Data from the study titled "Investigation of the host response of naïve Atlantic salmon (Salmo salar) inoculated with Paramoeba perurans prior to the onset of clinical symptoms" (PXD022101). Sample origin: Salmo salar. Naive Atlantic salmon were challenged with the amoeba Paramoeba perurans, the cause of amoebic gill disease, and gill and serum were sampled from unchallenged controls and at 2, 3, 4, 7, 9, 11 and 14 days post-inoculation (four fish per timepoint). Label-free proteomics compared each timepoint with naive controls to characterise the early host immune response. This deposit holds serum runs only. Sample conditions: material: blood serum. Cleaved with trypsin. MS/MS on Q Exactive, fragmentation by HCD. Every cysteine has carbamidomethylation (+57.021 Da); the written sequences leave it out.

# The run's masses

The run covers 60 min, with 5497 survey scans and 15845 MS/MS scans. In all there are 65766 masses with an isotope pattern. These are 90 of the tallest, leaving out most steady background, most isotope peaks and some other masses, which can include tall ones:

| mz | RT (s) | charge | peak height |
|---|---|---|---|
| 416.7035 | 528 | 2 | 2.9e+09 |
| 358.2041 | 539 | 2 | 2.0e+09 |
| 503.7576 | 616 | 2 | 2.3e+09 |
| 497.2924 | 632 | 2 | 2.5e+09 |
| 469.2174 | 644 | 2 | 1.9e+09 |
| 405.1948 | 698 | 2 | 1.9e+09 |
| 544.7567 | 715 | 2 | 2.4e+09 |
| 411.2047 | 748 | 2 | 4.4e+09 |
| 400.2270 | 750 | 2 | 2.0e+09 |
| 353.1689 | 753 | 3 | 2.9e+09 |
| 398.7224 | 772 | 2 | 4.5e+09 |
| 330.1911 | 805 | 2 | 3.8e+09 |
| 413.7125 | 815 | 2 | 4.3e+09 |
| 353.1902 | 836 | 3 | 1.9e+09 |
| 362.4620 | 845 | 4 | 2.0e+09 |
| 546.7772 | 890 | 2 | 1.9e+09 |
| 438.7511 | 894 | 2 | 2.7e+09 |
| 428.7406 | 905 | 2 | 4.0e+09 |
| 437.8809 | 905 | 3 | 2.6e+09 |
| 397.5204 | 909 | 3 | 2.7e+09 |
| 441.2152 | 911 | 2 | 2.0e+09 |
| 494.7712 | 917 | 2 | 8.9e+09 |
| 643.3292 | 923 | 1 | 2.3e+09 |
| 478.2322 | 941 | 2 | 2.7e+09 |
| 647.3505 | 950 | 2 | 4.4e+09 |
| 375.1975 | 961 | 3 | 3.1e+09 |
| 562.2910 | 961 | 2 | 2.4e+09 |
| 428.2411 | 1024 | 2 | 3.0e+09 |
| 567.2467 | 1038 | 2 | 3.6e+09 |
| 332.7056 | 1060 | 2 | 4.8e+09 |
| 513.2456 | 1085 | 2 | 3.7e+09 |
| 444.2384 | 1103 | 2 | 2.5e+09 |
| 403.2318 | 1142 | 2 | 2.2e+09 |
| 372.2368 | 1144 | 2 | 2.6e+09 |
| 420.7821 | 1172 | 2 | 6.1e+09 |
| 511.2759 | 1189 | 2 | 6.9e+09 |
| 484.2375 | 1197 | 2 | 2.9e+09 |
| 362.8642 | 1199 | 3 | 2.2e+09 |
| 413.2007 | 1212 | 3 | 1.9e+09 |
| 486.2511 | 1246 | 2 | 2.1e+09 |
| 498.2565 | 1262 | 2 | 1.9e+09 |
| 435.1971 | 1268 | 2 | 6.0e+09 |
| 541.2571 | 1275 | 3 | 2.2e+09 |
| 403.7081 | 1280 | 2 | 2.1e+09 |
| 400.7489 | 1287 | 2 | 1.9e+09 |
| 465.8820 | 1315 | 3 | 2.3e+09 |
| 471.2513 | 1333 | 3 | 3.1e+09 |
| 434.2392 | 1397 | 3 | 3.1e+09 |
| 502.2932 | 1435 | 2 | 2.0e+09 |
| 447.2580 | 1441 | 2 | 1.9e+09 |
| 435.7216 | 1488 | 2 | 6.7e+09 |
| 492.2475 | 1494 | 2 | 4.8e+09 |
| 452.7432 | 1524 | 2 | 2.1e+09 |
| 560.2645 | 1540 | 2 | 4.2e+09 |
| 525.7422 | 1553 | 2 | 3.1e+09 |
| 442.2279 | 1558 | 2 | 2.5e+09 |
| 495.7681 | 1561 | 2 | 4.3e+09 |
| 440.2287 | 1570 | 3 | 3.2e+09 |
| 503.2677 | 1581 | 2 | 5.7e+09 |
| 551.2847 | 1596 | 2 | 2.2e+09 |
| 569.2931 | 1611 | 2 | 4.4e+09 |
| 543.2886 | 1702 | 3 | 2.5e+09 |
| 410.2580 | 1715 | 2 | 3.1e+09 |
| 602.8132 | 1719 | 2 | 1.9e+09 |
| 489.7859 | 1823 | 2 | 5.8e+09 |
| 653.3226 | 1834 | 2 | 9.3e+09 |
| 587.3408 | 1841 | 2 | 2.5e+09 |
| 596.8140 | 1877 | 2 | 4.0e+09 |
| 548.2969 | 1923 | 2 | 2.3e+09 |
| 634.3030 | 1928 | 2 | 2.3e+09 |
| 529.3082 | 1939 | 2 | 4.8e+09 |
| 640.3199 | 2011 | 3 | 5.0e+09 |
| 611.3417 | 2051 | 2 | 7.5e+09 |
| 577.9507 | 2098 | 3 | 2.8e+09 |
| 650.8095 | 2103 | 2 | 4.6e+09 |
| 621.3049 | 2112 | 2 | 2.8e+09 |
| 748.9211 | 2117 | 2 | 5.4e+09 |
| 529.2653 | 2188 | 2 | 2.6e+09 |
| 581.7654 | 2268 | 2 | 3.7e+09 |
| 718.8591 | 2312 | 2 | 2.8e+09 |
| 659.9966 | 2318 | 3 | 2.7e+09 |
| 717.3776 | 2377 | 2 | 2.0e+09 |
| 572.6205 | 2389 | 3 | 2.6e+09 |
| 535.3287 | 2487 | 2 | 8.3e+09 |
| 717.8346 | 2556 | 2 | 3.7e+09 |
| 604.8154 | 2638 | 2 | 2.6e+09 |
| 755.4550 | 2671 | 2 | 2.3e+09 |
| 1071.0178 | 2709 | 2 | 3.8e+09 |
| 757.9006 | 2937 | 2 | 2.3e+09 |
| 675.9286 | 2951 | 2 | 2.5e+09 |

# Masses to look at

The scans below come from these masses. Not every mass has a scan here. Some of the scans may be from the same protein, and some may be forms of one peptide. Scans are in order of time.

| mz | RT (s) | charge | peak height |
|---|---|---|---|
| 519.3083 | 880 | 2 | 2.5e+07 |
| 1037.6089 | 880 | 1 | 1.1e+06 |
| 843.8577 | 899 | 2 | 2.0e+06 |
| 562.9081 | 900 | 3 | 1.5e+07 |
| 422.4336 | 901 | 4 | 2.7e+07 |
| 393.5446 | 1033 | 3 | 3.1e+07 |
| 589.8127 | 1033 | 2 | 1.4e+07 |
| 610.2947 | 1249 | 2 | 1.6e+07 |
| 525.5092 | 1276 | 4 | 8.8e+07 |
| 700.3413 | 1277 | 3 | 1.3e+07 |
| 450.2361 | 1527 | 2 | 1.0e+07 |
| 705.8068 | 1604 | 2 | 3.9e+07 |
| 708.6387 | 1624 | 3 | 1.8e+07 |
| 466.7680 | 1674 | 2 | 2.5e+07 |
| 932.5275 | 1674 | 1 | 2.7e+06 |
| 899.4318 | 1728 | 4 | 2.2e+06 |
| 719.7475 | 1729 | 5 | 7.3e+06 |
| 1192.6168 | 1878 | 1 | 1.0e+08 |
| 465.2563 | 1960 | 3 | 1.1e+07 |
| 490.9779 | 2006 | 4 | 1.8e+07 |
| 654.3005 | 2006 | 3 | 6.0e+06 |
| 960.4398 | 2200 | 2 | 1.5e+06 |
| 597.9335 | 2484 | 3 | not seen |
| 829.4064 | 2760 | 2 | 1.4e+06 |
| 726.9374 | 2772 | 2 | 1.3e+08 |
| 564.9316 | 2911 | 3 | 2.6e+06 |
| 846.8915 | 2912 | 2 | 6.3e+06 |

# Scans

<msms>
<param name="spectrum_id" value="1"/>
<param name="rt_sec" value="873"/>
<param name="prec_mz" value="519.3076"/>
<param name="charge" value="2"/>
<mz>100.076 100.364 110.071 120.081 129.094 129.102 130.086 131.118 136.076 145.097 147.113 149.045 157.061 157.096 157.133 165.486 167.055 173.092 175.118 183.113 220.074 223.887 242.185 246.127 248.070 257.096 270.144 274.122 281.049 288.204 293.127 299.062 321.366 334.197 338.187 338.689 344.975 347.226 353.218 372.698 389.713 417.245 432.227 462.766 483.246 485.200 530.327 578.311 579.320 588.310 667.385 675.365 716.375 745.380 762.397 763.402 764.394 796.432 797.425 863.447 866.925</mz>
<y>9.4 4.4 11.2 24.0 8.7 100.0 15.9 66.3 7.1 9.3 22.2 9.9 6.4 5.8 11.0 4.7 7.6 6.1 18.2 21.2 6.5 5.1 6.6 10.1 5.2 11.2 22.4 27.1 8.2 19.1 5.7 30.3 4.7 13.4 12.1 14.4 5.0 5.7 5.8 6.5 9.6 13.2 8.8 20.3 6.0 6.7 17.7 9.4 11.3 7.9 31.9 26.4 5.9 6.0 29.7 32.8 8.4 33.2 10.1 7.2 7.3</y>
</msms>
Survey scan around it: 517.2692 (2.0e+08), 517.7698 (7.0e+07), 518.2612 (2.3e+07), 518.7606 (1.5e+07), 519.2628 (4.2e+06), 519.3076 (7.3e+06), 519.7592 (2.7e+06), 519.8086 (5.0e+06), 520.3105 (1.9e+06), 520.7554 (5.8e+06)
Best hit: KIEEHILR [good]
Source protein: PAXIP1-associated glutamate-rich protein 1 isoform X1 (pagr1, A0A1S3NH64)
Annotated peaks:
  110.071 imm. H
  175.118 y(1)
  242.185 b(2)
  288.204 y(2)
  334.197 y(5)++
  353.218 b(3)-H2O
  389.713 y(6)-H2O++
  483.246 b(4)-NH3
  667.385 y(5)
  796.432 y(6)
Further peaks fit a co-eluting peptide: LCSPGSSSIK (2+), giving y(1) 147.113, b(2) 274.122, y(3) 347.226, y(6) 578.311, y(7) 675.365, y(8) 762.397

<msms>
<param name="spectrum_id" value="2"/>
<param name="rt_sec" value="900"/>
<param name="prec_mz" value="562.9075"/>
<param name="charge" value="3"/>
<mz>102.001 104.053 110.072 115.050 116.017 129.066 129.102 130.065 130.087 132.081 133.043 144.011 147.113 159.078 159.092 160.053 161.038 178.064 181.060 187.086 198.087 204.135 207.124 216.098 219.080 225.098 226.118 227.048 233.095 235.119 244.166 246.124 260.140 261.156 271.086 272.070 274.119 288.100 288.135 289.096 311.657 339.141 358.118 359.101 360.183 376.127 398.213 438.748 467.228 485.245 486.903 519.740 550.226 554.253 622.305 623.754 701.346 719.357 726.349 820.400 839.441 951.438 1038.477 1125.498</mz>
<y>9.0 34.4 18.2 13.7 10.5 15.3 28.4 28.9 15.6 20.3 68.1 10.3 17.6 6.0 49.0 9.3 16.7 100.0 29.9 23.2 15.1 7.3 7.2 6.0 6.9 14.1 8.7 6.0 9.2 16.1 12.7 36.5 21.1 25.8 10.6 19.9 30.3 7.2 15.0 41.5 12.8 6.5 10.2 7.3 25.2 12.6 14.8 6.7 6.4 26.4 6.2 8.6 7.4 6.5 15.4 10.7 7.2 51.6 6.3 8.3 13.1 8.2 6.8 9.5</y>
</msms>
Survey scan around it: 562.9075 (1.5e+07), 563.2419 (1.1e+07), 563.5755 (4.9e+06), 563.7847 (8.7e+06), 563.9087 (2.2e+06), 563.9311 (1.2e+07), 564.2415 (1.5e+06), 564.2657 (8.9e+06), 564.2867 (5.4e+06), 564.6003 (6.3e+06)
Best hit: CQSWSSMTPHSHNK [firm]
Source protein: Plasminogen (LOC106571394, A0A1S3MAB2)
Annotated peaks:
  104.053 imm. M
  110.072 imm. H
  129.102 y(1)-H2O
  130.087 y(1)-NH3
  133.043 a(1)
  147.113 y(1)
  159.092 imm. W
  198.087 int. QS-H2O
  207.124 int. PH-CO
  216.098 int. QS
  219.080 int. SM
  225.098 int. HS
  233.095 int. MT
  235.119 int. PH
  246.124 int. SW-CO
  261.156 y(2)
  271.086 b(2)-H2O
  272.070 b(2)-NH3
  274.119 int. SW
  289.096 b(2)
  311.657 y(5)++
  339.141 int. SHN
  358.118 b(3)-H2O
  359.101 b(3)-NH3
  360.183 y(6)++
  376.127 b(3)
  398.213 y(3)
  467.228 y(4)-H2O
  485.245 y(4)
  519.740 y(9)++
  554.253 y(10)-H2O++
  622.305 y(5)
  701.346 y(6)-H2O
  719.357 y(6)
  820.400 y(7)
  951.438 y(8)
  1038.477 y(9)
  1125.498 y(10)

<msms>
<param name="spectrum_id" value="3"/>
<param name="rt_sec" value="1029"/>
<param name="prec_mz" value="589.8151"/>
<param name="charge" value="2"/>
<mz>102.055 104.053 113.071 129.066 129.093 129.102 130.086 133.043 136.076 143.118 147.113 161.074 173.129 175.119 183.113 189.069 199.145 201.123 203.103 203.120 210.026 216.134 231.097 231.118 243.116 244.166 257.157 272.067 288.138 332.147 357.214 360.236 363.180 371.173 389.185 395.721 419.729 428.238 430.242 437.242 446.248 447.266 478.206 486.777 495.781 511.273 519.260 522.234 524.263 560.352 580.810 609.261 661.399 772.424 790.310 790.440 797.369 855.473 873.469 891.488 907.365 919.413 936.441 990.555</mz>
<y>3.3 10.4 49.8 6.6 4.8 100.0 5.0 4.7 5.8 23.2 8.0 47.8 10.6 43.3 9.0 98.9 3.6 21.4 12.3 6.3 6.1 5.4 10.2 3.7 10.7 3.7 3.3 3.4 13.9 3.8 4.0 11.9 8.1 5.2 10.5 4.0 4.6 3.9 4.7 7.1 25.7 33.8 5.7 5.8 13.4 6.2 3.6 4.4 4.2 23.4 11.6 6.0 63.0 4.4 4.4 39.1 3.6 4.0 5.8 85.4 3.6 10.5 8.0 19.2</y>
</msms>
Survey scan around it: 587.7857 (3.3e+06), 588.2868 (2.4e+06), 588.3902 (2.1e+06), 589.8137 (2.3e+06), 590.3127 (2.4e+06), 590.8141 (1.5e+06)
Best hit: GMVTETISGKR [firm]
Source protein: Plasminogen (LOC106571394, A0A1S3MAB2)
Annotated peaks:
  102.055 imm. E
  104.053 imm. M
  161.074 a(2)
  173.129 int. VT-CO
  175.119 y(1)
  183.113 int. VT-H2O
  189.069 b(2)
  201.123 int. VT
  203.103 int. TE-CO
  203.120 int. MV-CO
  231.097 int. TE
  231.118 int. MV
  288.138 b(3)
  332.147 int. TET
  360.236 y(3)
  371.173 b(4)-H2O
  389.185 b(4)
  395.721 y(7)++
  430.242 y(4)-NH3
  437.242 y(8)-H2O++
  446.248 y(8)++
  447.266 y(4)
  486.777 y(9)-H2O++
  495.781 y(9)++
  560.352 y(5)
  580.810 precursor-H2O++
  661.399 y(6)
  772.424 y(7)-H2O
  790.440 y(7)
  873.469 y(8)-H2O
  891.488 y(8)
  990.555 y(9)

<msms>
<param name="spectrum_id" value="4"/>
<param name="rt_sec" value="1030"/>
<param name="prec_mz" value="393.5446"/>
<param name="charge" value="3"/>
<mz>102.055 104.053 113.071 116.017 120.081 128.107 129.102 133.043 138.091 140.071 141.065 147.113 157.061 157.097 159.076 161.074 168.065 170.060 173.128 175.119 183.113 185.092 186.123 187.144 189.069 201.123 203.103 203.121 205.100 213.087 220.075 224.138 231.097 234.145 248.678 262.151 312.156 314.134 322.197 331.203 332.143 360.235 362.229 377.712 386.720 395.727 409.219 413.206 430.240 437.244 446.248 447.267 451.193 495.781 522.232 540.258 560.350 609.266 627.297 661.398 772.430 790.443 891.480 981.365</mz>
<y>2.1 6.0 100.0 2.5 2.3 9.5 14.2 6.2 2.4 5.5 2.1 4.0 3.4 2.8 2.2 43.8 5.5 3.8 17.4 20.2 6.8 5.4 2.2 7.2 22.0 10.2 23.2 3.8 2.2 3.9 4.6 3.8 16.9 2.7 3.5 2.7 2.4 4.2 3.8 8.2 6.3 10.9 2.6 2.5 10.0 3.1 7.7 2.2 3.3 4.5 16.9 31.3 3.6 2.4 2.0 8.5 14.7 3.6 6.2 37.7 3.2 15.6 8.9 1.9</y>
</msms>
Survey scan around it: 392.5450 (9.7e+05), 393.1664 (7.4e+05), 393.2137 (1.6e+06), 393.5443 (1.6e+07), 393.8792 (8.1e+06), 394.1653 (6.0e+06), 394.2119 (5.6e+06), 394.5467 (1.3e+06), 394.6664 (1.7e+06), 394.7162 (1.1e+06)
The same neutral mass as scan 3, at another charge and at about the same time. The peaks in common include that scan's y(4), y(5), y(6), y(7), y(7)++, y(8), y(8)++ and y(9)++.
Best hit: GMVTETISGKR [firm]
Source protein: Plasminogen (LOC106571394, A0A1S3MAB2)
Annotated peaks:
  102.055 imm. E
  104.053 imm. M
  161.074 a(2)
  173.128 int. VT-CO
  175.119 y(1)
  183.113 int. VT-H2O
  186.123 int. GK
  189.069 b(2)
  201.123 int. VT
  203.103 int. TE-CO
  213.087 int. TE-H2O
  224.138 y(4)++
  231.097 int. TE
  314.134 int. TET-H2O
  322.197 y(6)-H2O++
  331.203 y(6)++
  332.143 int. TET
  360.235 y(3)
  386.720 y(7)-H2O++
  395.727 y(7)++
  430.240 y(4)-NH3
  437.244 y(8)-H2O++
  446.248 y(8)++
  447.267 y(4)
  495.781 y(9)++
  560.350 y(5)
  661.398 y(6)
  772.430 y(7)-H2O
  790.443 y(7)
  891.480 y(8)

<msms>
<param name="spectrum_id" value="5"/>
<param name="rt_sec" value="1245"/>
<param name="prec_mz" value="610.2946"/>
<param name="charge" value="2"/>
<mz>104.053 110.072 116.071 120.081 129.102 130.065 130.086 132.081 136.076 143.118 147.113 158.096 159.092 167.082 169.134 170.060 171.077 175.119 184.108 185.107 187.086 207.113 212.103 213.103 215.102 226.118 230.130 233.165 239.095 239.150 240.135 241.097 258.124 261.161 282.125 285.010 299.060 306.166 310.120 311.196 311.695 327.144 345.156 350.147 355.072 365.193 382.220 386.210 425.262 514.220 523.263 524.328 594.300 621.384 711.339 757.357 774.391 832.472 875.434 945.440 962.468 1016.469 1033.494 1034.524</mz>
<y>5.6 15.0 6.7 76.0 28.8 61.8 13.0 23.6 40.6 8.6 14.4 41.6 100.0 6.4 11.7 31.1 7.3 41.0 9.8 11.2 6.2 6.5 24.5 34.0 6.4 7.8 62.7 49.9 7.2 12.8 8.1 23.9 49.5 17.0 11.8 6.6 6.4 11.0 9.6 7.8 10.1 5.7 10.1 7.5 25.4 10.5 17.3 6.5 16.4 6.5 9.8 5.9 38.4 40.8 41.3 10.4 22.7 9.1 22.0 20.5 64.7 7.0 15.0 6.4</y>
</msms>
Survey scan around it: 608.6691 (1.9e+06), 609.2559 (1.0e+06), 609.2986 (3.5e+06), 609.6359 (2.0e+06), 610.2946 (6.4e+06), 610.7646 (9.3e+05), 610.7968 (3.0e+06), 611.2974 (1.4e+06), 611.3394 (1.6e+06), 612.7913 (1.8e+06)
Best hit: WASTYPQRPN [firm]
Source protein: Plasminogen (LOC106571394, A0A1S3MAB2)
Annotated peaks:
  136.076 imm. Y
  159.092 imm. W
  212.103 y(2)-H2O
  230.130 a(2)
  258.124 b(2)
  306.166 y(5)++
  327.144 b(3)-H2O
  345.156 b(3)
  382.220 int. PQR
  386.210 y(3)
  594.300 y(5)-NH3
  757.357 y(6)-NH3
  774.391 y(6)
  875.434 y(7)
  945.440 y(8)-NH3
  962.468 y(8)
  1016.469 y(9)-NH3
  1033.494 y(9)

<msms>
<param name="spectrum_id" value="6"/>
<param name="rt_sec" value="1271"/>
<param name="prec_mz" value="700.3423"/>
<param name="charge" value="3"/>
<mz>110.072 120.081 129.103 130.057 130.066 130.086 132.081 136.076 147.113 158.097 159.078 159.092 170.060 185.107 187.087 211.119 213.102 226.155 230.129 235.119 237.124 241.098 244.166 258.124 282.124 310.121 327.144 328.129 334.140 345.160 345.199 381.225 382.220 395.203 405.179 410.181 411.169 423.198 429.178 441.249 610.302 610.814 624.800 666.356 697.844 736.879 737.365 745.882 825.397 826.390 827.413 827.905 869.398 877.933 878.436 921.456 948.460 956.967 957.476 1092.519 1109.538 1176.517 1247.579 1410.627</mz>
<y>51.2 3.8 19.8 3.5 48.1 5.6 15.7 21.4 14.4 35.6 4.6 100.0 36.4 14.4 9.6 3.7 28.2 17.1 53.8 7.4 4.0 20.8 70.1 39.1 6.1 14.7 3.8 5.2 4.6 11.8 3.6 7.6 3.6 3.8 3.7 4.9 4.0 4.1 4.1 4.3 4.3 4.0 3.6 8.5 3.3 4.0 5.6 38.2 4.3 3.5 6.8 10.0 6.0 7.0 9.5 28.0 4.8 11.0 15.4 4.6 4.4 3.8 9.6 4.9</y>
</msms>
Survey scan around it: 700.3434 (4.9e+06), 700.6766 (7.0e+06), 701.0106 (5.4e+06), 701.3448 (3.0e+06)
Relative to scan 5, this peptide measures about 879.43 Da heavier. The peaks in common include scan 5's b(2) and b(3). Moved by the same mass, divided by the ion's charge: scan 5's y(5)++ to 745.882 (y(13)++ here).
Best hit: WASTYPQRPNMTPSTHPK [firm]
Source protein: Plasminogen (LOC106571394, A0A1S3MAB2)
Annotated peaks:
  110.072 imm. H
  129.103 y(1)-H2O
  130.086 y(1)-NH3
  136.076 imm. Y
  147.113 y(1)
  159.078 int. AS
  159.092 imm. W
  226.155 y(2)-H2O
  230.129 a(2)
  235.119 int. HP
  244.166 y(2)
  258.124 b(2)
  327.144 b(3)-H2O
  345.160 b(3)
  381.225 y(3)
  382.220 int. PQR
  423.198 int. PSTH
  666.356 y(6)
  736.879 y(13)-H2O++
  737.365 y(13)-NH3++
  745.882 y(13)++
  827.413 y(14)++
  877.933 y(15)++
  878.436 y(15)++ isotope
  921.456 y(16)++
  948.460 y(17)-NH3++
  956.967 y(17)++
  957.476 y(17)++ isotope
  1092.519 y(10)-NH3
  1109.538 y(10)

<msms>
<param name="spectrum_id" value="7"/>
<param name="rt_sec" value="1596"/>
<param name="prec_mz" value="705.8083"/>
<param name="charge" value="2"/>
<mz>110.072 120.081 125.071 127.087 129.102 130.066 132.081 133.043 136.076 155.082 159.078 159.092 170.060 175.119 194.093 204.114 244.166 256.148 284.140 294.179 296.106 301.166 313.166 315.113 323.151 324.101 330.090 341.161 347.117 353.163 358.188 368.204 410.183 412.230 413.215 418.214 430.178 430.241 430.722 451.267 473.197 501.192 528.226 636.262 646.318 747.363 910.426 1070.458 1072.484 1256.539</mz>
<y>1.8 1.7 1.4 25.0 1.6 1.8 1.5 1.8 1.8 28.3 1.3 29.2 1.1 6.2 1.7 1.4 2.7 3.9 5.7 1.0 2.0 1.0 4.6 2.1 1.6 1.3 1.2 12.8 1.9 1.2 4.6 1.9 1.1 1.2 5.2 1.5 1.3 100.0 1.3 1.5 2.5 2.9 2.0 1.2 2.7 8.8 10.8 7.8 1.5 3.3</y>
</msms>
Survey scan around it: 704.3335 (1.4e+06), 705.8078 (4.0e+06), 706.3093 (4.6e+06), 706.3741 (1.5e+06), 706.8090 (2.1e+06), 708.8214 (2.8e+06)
Best hit: GPWCYTTDPGTR [firm]
Source protein: Plasminogen (LOC106571394, A0A1S3MAB2)
Annotated peaks:
  127.087 a(2)
  133.043 imm. C(cam)
  136.076 imm. Y
  155.082 b(2)
  159.078 int. GT
  159.092 imm. W
  175.119 y(1)
  284.140 int. PW
  296.106 int. CY-CO
  313.166 a(3)
  323.151 b(3)-H2O
  324.101 int. CY
  341.161 b(3)
  347.117 int. WC
  412.230 y(4)-H2O
  413.215 y(4)-NH3
  430.241 y(4)
  473.197 a(4)
  501.192 b(4)
  646.318 y(6)
  747.363 y(7)
  910.426 y(8)
  1070.458 y(9)
  1256.539 y(10)

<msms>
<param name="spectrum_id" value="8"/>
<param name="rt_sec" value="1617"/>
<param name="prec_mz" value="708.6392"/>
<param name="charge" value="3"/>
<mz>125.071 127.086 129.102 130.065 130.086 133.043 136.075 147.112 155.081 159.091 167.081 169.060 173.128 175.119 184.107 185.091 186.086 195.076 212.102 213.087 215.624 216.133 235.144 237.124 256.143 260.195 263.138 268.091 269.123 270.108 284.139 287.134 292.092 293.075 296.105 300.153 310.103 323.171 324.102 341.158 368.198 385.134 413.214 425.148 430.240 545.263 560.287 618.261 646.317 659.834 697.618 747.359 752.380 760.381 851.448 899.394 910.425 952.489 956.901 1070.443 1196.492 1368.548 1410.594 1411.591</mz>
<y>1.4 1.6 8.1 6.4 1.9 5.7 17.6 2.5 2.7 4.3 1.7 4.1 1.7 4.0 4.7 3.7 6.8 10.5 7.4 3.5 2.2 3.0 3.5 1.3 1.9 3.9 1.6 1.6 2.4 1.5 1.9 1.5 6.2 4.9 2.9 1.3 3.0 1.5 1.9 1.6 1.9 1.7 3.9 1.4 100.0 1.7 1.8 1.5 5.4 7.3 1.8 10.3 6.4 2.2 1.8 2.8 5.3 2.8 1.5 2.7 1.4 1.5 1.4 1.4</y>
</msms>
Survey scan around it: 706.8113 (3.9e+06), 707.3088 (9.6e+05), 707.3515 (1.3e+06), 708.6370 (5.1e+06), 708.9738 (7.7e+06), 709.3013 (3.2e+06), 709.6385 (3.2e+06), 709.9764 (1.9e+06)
Against scan 7, this peptide measures about 713.29 Da heavier. The peaks in common include scan 7's y(1), y(4), y(6), y(7), y(8) and y(9).
Best hit: NPDGDSKGPWCYTTDPGTR [firm]
Source protein: Plasminogen (LOC106571394, A0A1S3MAB2)
Annotated peaks:
  127.086 int. GP-CO
  133.043 imm. C(cam)
  136.075 imm. Y
  155.081 int. GP
  159.091 imm. W
  175.119 y(1)
  184.107 a(2)
  185.091 int. PD-CO
  195.076 b(2)-NH3
  212.102 b(2)
  213.087 int. PD
  215.624 y(4)++
  216.133 int. SK
  256.143 int. PW-CO
  270.108 int. PDG
  284.139 int. PW
  296.105 int. CY-CO
  310.103 b(3)-NH3
  324.102 int. CY
  341.158 int. GPW
  385.134 int. PDGD
  413.214 y(4)-NH3
  425.148 int. CYT
  430.240 y(4)
  545.263 y(5)
  646.317 y(6)
  747.359 y(7)
  899.394 y(16)++
  910.425 y(8)
  956.901 y(17)++
  1070.443 y(9)
  1196.492 b(11)-H2O
  1410.594 y(12)
  1411.591 y(12) isotope

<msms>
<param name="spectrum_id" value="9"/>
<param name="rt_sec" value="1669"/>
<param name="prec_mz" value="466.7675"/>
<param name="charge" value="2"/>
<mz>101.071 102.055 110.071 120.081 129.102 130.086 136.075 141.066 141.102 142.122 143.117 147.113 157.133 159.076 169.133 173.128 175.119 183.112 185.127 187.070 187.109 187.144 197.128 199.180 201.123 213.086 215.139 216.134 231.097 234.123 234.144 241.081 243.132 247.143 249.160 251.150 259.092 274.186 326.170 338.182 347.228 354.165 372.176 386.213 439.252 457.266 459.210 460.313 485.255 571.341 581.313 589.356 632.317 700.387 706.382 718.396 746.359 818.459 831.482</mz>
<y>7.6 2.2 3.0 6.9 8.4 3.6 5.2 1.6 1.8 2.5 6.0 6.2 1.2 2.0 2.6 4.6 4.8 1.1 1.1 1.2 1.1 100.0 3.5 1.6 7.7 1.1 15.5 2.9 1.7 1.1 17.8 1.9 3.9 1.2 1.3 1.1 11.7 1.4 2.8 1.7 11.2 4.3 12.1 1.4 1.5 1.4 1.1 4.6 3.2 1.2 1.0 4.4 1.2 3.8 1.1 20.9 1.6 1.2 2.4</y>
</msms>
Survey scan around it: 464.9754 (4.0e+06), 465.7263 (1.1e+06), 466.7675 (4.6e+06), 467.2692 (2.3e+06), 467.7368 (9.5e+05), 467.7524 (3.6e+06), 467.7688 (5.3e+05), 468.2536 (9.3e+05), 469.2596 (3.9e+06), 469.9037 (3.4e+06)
Best hit: TLEEIISK [firm]
Source protein: Apolipoprotein M (LOC106571128, A0A1S3M8M8)
Annotated peaks:
  102.055 imm. E
  129.102 y(1)-H2O
  130.086 y(1)-NH3
  147.113 y(1)
  173.128 int. IS-CO
  183.112 int. IS-H2O
  187.144 a(2)
  197.128 b(2)-H2O
  201.123 int. IS
  215.139 b(2)
  216.134 y(2)-H2O
  231.097 int. EE-CO
  234.144 y(2)
  241.081 int. EE-H2O
  243.132 int. LE
  259.092 int. EE
  326.170 b(3)-H2O
  347.228 y(3)
  354.165 int. LEE-H2O
  372.176 int. LEE
  460.313 y(4)
  571.341 y(5)-H2O
  589.356 y(5)
  700.387 y(6)-H2O
  718.396 y(6)
  831.482 y(7)

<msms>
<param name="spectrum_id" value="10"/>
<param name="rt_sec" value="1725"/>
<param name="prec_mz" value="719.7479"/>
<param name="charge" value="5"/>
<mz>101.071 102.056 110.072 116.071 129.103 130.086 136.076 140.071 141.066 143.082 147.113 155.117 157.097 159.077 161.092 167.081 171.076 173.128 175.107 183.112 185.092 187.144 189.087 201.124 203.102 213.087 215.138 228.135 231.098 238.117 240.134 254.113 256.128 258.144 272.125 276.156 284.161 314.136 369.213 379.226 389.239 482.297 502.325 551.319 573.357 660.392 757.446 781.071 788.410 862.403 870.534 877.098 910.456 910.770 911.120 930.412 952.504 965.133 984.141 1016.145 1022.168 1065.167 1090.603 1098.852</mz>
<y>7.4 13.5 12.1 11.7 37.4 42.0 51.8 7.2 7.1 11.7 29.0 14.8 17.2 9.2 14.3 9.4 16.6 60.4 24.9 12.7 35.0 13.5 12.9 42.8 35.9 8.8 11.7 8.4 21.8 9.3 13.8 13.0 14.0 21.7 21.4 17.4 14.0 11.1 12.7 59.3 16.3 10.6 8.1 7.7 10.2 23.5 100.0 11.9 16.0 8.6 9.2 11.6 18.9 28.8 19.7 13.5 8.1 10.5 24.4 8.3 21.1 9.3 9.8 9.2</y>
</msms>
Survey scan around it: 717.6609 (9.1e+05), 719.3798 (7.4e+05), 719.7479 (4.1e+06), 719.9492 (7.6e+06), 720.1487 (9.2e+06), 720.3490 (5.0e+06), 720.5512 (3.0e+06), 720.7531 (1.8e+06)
Best hit: ISTTENGYTCQHWNAQKPHNHGYIPSALLEK [good]
Source protein: Plasminogen (LOC106571394, A0A1S3MAB2)
Annotated peaks:
  101.071 imm. Q
  102.056 imm. E
  110.072 imm. H
  129.103 y(1)-H2O
  130.086 y(1)-NH3
  136.076 imm. Y
  141.066 int. SA-H2O
  147.113 y(1)
  157.097 int. PS-CO
  159.077 int. SA
  161.092 int. ST-CO
  167.081 int. PS-H2O
  171.076 int. ST-H2O
  173.128 a(2)
  175.107 int. TT-CO
  183.112 b(2)-H2O
  185.092 int. PS
  189.087 int. ST
  201.124 b(2)
  203.102 int. TT
  213.087 int. TE-H2O
  231.098 int. TE
  238.117 int. PSA-H2O
  256.128 int. PSA
  258.144 y(2)-H2O
  276.156 y(2)
  284.161 b(3)-H2O
  369.213 int. IPSA
  379.226 y(7)++
  389.239 y(3)
  482.297 int. PSALL
  502.325 y(4)
  573.357 y(5)
  660.392 y(6)
  757.446 y(7)
  788.410 y(14)++
  870.534 y(8)
  910.456 y(23)+++
  1090.603 y(10)

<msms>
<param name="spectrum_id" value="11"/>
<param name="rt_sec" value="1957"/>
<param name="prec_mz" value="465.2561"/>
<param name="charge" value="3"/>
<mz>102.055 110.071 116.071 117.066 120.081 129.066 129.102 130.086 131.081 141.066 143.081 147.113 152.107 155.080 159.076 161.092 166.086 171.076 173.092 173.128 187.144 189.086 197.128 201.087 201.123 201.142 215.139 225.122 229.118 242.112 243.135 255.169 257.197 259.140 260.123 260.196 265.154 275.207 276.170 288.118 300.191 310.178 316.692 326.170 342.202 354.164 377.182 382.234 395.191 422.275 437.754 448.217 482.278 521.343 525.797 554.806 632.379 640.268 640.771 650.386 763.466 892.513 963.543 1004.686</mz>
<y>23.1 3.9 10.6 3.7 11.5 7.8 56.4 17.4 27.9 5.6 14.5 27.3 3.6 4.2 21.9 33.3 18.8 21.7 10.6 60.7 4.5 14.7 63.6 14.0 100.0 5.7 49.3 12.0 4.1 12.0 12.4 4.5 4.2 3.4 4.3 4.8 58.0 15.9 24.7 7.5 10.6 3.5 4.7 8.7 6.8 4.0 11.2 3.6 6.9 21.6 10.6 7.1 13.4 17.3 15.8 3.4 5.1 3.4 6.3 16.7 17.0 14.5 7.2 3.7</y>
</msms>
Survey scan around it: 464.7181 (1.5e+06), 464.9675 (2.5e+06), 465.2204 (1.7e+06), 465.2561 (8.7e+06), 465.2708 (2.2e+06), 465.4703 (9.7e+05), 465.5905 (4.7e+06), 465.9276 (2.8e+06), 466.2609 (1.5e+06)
Best hit: ELTSAELEVFKK [firm]
Source protein: Apolipoprotein M (LOC106571128, A0A1S3M8M8)
Annotated peaks:
  102.055 a(1)
  120.081 imm. F
  129.102 y(1)-H2O
  130.086 y(1)-NH3
  147.113 y(1)
  215.139 a(2)
  225.122 b(2)-H2O
  242.112 int. TSA-H2O
  243.135 b(2)
  257.197 y(2)-H2O
  260.123 int. TSA
  275.207 y(2)
  288.118 int. SAE
  316.692 y(5)-H2O++
  326.170 b(3)-H2O
  342.202 int. LEV
  382.234 y(6)++
  422.275 y(3)
  437.754 y(7)-H2O++
  482.278 y(8)++
  521.343 y(4)
  525.797 y(9)++
  632.379 y(5)-H2O
  650.386 y(5)
  763.466 y(6)
  892.513 y(7)
  963.543 y(8)

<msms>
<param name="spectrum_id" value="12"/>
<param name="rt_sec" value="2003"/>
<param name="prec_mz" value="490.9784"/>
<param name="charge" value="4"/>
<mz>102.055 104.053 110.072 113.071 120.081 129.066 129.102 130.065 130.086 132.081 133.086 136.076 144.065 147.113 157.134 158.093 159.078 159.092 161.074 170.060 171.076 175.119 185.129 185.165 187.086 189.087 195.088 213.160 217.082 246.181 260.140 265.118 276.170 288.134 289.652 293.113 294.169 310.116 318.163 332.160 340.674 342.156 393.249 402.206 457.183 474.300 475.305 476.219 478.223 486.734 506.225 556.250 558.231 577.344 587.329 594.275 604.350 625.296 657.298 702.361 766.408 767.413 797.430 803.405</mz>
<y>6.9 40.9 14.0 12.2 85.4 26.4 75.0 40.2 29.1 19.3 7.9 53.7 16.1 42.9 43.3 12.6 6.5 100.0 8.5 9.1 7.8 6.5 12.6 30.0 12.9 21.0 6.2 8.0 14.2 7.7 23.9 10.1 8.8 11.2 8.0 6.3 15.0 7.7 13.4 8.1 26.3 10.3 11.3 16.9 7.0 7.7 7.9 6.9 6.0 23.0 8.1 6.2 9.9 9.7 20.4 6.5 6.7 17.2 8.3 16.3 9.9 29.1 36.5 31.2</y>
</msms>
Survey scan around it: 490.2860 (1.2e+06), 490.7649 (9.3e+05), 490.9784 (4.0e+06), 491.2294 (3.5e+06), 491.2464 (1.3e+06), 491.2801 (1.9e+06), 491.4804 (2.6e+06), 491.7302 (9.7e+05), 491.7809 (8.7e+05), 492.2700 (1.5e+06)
Best hit: FKEYGMDTWTDGHFVK [firm]
Source protein: Transferrin receptor protein 1 (tfr1a, A0A1S3QWQ7)
Annotated peaks:
  102.055 imm. E
  104.053 imm. M
  110.072 imm. H
  120.081 imm. F
  129.102 y(1)-H2O
  130.086 y(1)-NH3
  136.076 imm. Y
  147.113 y(1)
  159.092 imm. W
  189.087 int. DT-CO
  195.088 int. GH
  217.082 int. DT
  246.181 y(2)
  260.140 int. TW-CO
  265.118 int. EY-CO
  276.170 b(2)
  288.134 int. TW
  293.113 int. EY
  294.169 y(5)++
  310.116 int. DGH
  342.156 int. GHF
  393.249 y(3)
  402.206 y(7)++
  457.183 int. DGHF
  486.734 y(8)-NH3++
  587.329 y(5)
  594.275 y(10)-H2O++
  625.296 b(5)
  702.361 y(6)
  803.405 y(7)

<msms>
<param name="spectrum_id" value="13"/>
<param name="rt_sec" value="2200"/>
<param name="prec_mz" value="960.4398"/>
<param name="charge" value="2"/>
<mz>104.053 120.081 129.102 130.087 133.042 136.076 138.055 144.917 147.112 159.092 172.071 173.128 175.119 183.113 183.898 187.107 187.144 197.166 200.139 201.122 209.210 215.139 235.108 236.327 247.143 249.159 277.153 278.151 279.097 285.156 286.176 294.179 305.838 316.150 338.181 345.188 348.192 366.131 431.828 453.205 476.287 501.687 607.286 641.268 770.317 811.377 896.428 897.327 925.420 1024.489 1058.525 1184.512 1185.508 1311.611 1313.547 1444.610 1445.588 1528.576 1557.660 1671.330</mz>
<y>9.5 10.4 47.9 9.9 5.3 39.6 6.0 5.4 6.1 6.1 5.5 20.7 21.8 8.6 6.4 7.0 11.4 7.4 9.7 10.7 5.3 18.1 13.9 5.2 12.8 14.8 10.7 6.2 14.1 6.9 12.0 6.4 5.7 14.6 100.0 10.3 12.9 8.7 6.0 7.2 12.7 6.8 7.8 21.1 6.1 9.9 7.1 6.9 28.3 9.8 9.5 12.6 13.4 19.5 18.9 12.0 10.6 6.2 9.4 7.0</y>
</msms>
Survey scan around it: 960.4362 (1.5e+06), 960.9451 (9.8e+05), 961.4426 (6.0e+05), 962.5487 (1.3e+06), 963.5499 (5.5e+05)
Best hit: KAYLMECVNGIGMDYR [firm]
Source protein: Plasminogen (LOC106571394, A0A1S3MAB2)
Annotated peaks:
  104.053 imm. M
  133.042 imm. C(cam)
  136.076 imm. Y
  172.071 int. NG
  175.119 y(1)
  183.113 b(2)-NH3
  200.139 b(2)
  235.108 int. AY
  249.159 int. YL-CO
  277.153 int. YL
  279.097 int. DY
  285.156 int. NGI
  338.181 y(2)
  345.188 b(3)-H2O
  348.192 int. AYL
  453.205 y(3)
  476.287 b(4)
  641.268 y(5)
  811.377 y(7)
  925.420 y(8)
  1024.489 y(9)
  1184.512 y(10)
  1185.508 y(10) isotope
  1313.547 y(11)
  1444.610 y(12)
  1557.660 y(13)

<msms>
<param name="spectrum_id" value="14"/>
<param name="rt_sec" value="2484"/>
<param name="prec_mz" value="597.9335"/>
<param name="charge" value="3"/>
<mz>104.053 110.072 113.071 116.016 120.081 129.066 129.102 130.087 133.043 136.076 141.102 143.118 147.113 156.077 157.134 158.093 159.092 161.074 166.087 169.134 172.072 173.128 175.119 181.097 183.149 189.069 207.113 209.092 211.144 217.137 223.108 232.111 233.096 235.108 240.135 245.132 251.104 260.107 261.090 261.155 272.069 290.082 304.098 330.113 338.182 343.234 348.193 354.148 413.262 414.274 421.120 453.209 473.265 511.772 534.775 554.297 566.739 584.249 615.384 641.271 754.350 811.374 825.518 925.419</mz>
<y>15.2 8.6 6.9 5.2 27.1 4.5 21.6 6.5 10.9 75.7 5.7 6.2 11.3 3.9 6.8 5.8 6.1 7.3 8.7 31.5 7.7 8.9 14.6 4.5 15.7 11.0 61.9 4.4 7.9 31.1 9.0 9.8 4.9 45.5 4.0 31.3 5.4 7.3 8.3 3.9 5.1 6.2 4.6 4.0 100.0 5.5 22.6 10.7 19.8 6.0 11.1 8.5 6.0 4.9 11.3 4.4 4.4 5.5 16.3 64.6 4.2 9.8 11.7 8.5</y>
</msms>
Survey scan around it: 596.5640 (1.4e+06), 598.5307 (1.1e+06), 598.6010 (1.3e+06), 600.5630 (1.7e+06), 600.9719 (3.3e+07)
Compared with scan 13, the neutral mass is about 128.09 Da lighter. Shared peaks include scan 13's y(1), y(2), y(3), y(5), y(7) and y(8). Moved by the same mass: that scan's b(4) to 348.193 (b(3) here).
Best hit: AYLMECVNGIGMDYR [firm]
Source protein: Plasminogen (LOC106571394, A0A1S3MAB2)
Annotated peaks:
  104.053 imm. M
  133.043 imm. C(cam)
  136.076 imm. Y
  158.093 y(1)-NH3
  161.074 int. GM-CO
  172.072 int. NG
  175.119 y(1)
  189.069 int. GM
  207.113 a(2)
  217.137 int. LM-CO
  232.111 int. CV-CO
  233.096 int. ME-CO
  235.108 b(2)
  245.132 int. LM
  260.107 int. CV
  261.090 int. ME
  272.069 int. EC-H2O
  290.082 int. EC
  304.098 int. GMD
  338.182 y(2)
  348.193 b(3)
  421.120 int. MEC
  453.209 y(3)
  584.249 y(4)
  641.271 y(5)
  754.350 y(6)
  811.374 y(7)
  925.419 y(8)

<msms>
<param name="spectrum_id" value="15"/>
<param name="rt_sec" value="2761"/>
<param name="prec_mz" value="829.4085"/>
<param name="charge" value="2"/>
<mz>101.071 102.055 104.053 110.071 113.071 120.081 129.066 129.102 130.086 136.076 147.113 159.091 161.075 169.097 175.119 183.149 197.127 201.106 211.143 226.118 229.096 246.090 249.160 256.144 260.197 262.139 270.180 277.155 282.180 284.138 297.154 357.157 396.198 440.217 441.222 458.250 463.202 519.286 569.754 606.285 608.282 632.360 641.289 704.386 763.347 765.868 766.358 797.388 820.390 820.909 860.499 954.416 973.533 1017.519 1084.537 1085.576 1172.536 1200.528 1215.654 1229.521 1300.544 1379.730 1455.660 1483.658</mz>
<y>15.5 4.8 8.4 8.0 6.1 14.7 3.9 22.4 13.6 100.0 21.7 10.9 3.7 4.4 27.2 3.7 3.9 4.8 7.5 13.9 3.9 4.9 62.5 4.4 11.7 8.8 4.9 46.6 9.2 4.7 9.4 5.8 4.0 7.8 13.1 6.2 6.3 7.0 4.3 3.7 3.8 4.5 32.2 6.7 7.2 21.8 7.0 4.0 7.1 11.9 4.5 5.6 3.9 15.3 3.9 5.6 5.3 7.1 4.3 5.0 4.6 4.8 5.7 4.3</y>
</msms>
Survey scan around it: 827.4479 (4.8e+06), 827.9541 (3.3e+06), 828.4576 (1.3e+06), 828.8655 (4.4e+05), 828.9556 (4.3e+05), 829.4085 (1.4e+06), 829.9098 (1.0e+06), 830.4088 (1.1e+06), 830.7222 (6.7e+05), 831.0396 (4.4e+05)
Best hit: unknown

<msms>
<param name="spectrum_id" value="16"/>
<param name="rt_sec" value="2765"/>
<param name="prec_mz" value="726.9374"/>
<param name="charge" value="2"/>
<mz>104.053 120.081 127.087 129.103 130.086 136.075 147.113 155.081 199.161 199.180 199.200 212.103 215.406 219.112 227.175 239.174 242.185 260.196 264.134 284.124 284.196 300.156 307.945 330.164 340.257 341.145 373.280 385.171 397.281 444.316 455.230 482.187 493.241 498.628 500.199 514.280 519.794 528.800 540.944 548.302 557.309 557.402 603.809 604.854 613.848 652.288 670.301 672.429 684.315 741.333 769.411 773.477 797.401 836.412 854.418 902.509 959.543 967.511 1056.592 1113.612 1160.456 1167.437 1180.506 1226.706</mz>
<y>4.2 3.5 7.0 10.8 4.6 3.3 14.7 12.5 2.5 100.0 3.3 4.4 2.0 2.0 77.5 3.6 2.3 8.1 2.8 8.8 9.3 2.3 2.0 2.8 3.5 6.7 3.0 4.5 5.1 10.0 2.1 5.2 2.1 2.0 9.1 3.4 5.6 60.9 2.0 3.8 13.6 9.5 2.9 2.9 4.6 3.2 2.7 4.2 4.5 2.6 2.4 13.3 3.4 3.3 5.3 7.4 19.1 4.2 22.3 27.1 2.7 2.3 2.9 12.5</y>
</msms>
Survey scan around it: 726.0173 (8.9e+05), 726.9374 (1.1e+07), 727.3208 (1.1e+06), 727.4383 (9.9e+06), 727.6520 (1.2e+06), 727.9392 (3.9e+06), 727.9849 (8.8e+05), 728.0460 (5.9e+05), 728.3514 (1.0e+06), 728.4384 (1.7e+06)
Best hit: LILGPGETDIALLK [firm]
Source protein: Plasminogen (LOC106571394, A0A1S3MAB2)
Annotated peaks:
  127.087 int. GP-CO
  129.103 y(1)-H2O
  130.086 y(1)-NH3
  147.113 y(1)
  155.081 int. GP
  199.180 a(2)
  212.103 int. GPG
  227.175 b(2)
  242.185 y(2)-H2O
  260.196 y(2)
  284.124 int. PGE
  284.196 int. ILG
  300.156 int. DIA
  330.164 int. TDI
  340.257 b(3)
  341.145 int. GPGE
  373.280 y(3)
  385.171 int. PGET
  397.281 b(4)
  444.316 y(4)
  500.199 int. PGETD
  519.794 y(10)-H2O++
  528.800 y(10)++
  548.302 y(11)-H2O++
  557.309 y(11)++
  557.402 y(5)
  604.854 y(12)-H2O++
  613.848 y(12)++
  672.429 y(6)
  773.477 y(7)
  902.509 y(8)
  959.543 y(9)
  1056.592 y(10)
  1113.612 y(11)
  1226.706 y(12)

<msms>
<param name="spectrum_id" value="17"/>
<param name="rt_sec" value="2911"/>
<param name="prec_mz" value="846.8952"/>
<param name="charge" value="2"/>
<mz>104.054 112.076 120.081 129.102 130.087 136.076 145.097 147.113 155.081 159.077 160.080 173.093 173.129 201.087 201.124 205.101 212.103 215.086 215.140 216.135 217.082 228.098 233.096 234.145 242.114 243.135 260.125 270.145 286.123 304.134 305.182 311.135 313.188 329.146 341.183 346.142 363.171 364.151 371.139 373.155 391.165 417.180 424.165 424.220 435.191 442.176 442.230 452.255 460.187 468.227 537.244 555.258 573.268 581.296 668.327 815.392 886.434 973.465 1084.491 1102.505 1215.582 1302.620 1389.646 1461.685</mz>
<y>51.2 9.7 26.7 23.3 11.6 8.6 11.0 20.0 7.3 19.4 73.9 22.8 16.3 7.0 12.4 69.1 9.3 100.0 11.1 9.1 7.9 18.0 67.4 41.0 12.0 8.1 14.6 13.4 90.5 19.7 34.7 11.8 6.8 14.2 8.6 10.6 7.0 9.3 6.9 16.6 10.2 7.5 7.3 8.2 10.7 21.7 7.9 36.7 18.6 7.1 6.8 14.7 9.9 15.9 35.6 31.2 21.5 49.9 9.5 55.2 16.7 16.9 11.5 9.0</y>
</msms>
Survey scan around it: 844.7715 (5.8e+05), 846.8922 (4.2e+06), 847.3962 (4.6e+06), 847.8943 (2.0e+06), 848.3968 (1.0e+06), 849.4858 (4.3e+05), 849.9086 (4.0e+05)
Best hit: MTASSIESAFSEFASK [firm]
Source protein: Transferrin receptor protein 1 (tfr1a, A0A1S3QWQ7)
Annotated peaks:
  104.054 imm. M
  120.081 imm. F
  129.102 y(1)-H2O
  130.087 y(1)-NH3
  145.097 int. TA-CO
  147.113 y(1)
  155.081 int. TA-H2O
  159.077 int. AS
  173.093 int. TA
  173.129 int. SI-CO
  201.124 int. SI
  205.101 a(2)
  215.086 b(2)-H2O
  215.140 int. IE-CO
  216.135 y(2)-H2O
  217.082 int. ES
  233.096 b(2)
  234.145 y(2)
  242.114 int. TAS-H2O
  243.135 int. IE
  260.125 int. TAS
  286.123 b(3)-H2O
  304.134 b(3)
  305.182 y(3)
  346.142 int. FSE-H2O
  363.171 a(4)
  364.151 int. FSE
  373.155 b(4)-H2O
  391.165 b(4)
  435.191 int. ESAF
  452.255 y(4)
  460.187 b(5)-H2O
  573.268 b(6)-H2O
  581.296 y(5)
  668.327 y(6)
  815.392 y(7)
  886.434 y(8)
  973.465 y(9)
  1084.491 y(10)-H2O
  1102.505 y(10)
  1215.582 y(11)
  1302.620 y(12)
  1389.646 y(13)

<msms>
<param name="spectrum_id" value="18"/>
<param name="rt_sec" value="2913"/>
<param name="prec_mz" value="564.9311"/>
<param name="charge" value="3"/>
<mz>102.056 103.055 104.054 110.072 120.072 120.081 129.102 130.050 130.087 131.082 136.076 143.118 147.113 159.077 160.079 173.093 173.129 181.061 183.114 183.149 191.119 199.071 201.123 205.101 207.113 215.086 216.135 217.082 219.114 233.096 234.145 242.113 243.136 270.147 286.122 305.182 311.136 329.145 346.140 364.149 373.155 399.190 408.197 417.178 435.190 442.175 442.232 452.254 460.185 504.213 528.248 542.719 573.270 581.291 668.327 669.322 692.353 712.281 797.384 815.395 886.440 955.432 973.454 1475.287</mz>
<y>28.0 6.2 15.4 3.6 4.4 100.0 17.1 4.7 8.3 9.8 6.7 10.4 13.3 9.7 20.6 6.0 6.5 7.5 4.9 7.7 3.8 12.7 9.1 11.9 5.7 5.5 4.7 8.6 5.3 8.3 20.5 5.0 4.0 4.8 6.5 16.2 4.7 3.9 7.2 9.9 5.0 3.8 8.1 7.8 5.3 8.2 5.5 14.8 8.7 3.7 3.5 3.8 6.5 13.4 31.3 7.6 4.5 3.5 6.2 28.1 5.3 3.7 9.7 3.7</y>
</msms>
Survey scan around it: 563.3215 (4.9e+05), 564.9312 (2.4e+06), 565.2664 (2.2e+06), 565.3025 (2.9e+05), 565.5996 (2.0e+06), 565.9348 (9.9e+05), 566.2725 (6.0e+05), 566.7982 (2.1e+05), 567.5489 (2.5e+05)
The same neutral mass as scan 17, at another charge and at about the same time. Recurring here: that scan's y(2), y(3), y(4), y(5), y(6), y(7), y(8) and y(9).
Best hit: MTASSIESAFSEFASK [firm]
Source protein: Transferrin receptor protein 1 (tfr1a, A0A1S3QWQ7)
Annotated peaks:
  102.056 imm. E
  104.054 imm. M
  120.081 imm. F
  129.102 y(1)-H2O
  130.087 y(1)-NH3
  131.082 int. AS-CO
  147.113 y(1)
  159.077 int. AS
  173.093 int. TA
  173.129 int. SI-CO
  183.114 int. SI-H2O
  191.119 int. AF-CO
  199.071 int. ES-H2O
  201.123 int. SI
  205.101 a(2)
  215.086 b(2)-H2O
  216.135 y(2)-H2O
  217.082 int. ES
  219.114 int. AF
  233.096 b(2)
  234.145 y(2)
  243.136 int. IE
  286.122 b(3)-H2O
  305.182 y(3)
  346.140 int. FSE-H2O
  364.149 int. FSE
  373.155 b(4)-H2O
  399.190 y(7)-H2O++
  408.197 y(7)++
  435.190 int. ESAF
  452.254 y(4)
  460.185 b(5)-H2O
  573.270 b(6)-H2O
  581.291 y(5)
  668.327 y(6)
  797.384 y(7)-H2O
  815.395 y(7)
  886.440 y(8)
  973.454 y(9)

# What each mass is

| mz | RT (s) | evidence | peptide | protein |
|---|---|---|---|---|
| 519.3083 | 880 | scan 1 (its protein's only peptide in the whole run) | KIEEHILR | pagr1 (rests on one peptide) |
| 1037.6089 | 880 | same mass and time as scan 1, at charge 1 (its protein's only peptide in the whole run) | KIEEHILR | pagr1 (rests on one peptide) |
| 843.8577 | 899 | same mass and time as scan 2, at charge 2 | CQSWSSMTPHSHNK | Plasminogen (A0A1S3MAB2) |
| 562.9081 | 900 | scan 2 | CQSWSSMTPHSHNK | Plasminogen (A0A1S3MAB2) |
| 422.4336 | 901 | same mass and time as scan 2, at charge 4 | CQSWSSMTPHSHNK | Plasminogen (A0A1S3MAB2) |
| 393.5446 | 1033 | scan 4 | GMVTETISGKR | Plasminogen (A0A1S3MAB2) |
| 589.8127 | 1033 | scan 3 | GMVTETISGKR | Plasminogen (A0A1S3MAB2) |
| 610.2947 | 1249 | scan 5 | WASTYPQRPN | Plasminogen (A0A1S3MAB2) |
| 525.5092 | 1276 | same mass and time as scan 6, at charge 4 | WASTYPQRPNMTPSTHPK | Plasminogen (A0A1S3MAB2) |
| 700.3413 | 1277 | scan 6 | WASTYPQRPNMTPSTHPK | Plasminogen (A0A1S3MAB2) |
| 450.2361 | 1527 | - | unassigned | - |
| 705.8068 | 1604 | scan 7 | GPWCYTTDPGTR | Plasminogen (A0A1S3MAB2) |
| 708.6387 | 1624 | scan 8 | NPDGDSKGPWCYTTDPGTR | Plasminogen (A0A1S3MAB2) |
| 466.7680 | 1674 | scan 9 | TLEEIISK | Apolipoprotein M (A0A1S3M8M8) |
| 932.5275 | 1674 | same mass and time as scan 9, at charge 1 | TLEEIISK | Apolipoprotein M (A0A1S3M8M8) |
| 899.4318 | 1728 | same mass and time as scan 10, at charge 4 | ISTTENGYTCQHWNAQKPHNHGYIPSALLEK | Plasminogen (A0A1S3MAB2) |
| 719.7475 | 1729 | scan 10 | ISTTENGYTCQHWNAQKPHNHGYIPSALLEK | Plasminogen (A0A1S3MAB2) |
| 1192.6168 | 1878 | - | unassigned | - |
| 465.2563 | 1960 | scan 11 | ELTSAELEVFKK | Apolipoprotein M (A0A1S3M8M8) |
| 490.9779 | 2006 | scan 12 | FKEYGMDTWTDGHFVK | tfr1a |
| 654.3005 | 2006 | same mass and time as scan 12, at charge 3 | FKEYGMDTWTDGHFVK | tfr1a |
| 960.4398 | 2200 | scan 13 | KAYLMECVNGIGMDYR | Plasminogen (A0A1S3MAB2) |
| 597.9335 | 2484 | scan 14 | AYLMECVNGIGMDYR | Plasminogen (A0A1S3MAB2) |
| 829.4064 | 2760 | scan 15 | unassigned | - |
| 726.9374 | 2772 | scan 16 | LILGPGETDIALLK | Plasminogen (A0A1S3MAB2) |
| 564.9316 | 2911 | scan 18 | MTASSIESAFSEFASK | tfr1a |
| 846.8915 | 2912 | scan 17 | MTASSIESAFSEFASK | tfr1a |

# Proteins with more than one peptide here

- Scans 2, 3, 4, 5, 6, 7, 8, 10, 13, 14 and 16: 10 peptides of Plasminogen (LOC106571394, A0A1S3MAB2). These scans cover residues 97-112, 127-144, 154-172, 197-227, 380-404 and 652-665 of its 806 residues.
- Scans 9 and 11: 2 peptides of Apolipoprotein M (LOC106571128, A0A1S3M8M8). These scans cover residues 147-158 and 207-214 of its 223 residues.
- Scans 12, 17 and 18: 2 peptides of Transferrin receptor protein 1 (tfr1a, A0A1S3QWQ7). These scans cover residues 143-158 and 178-193 of its 771 residues.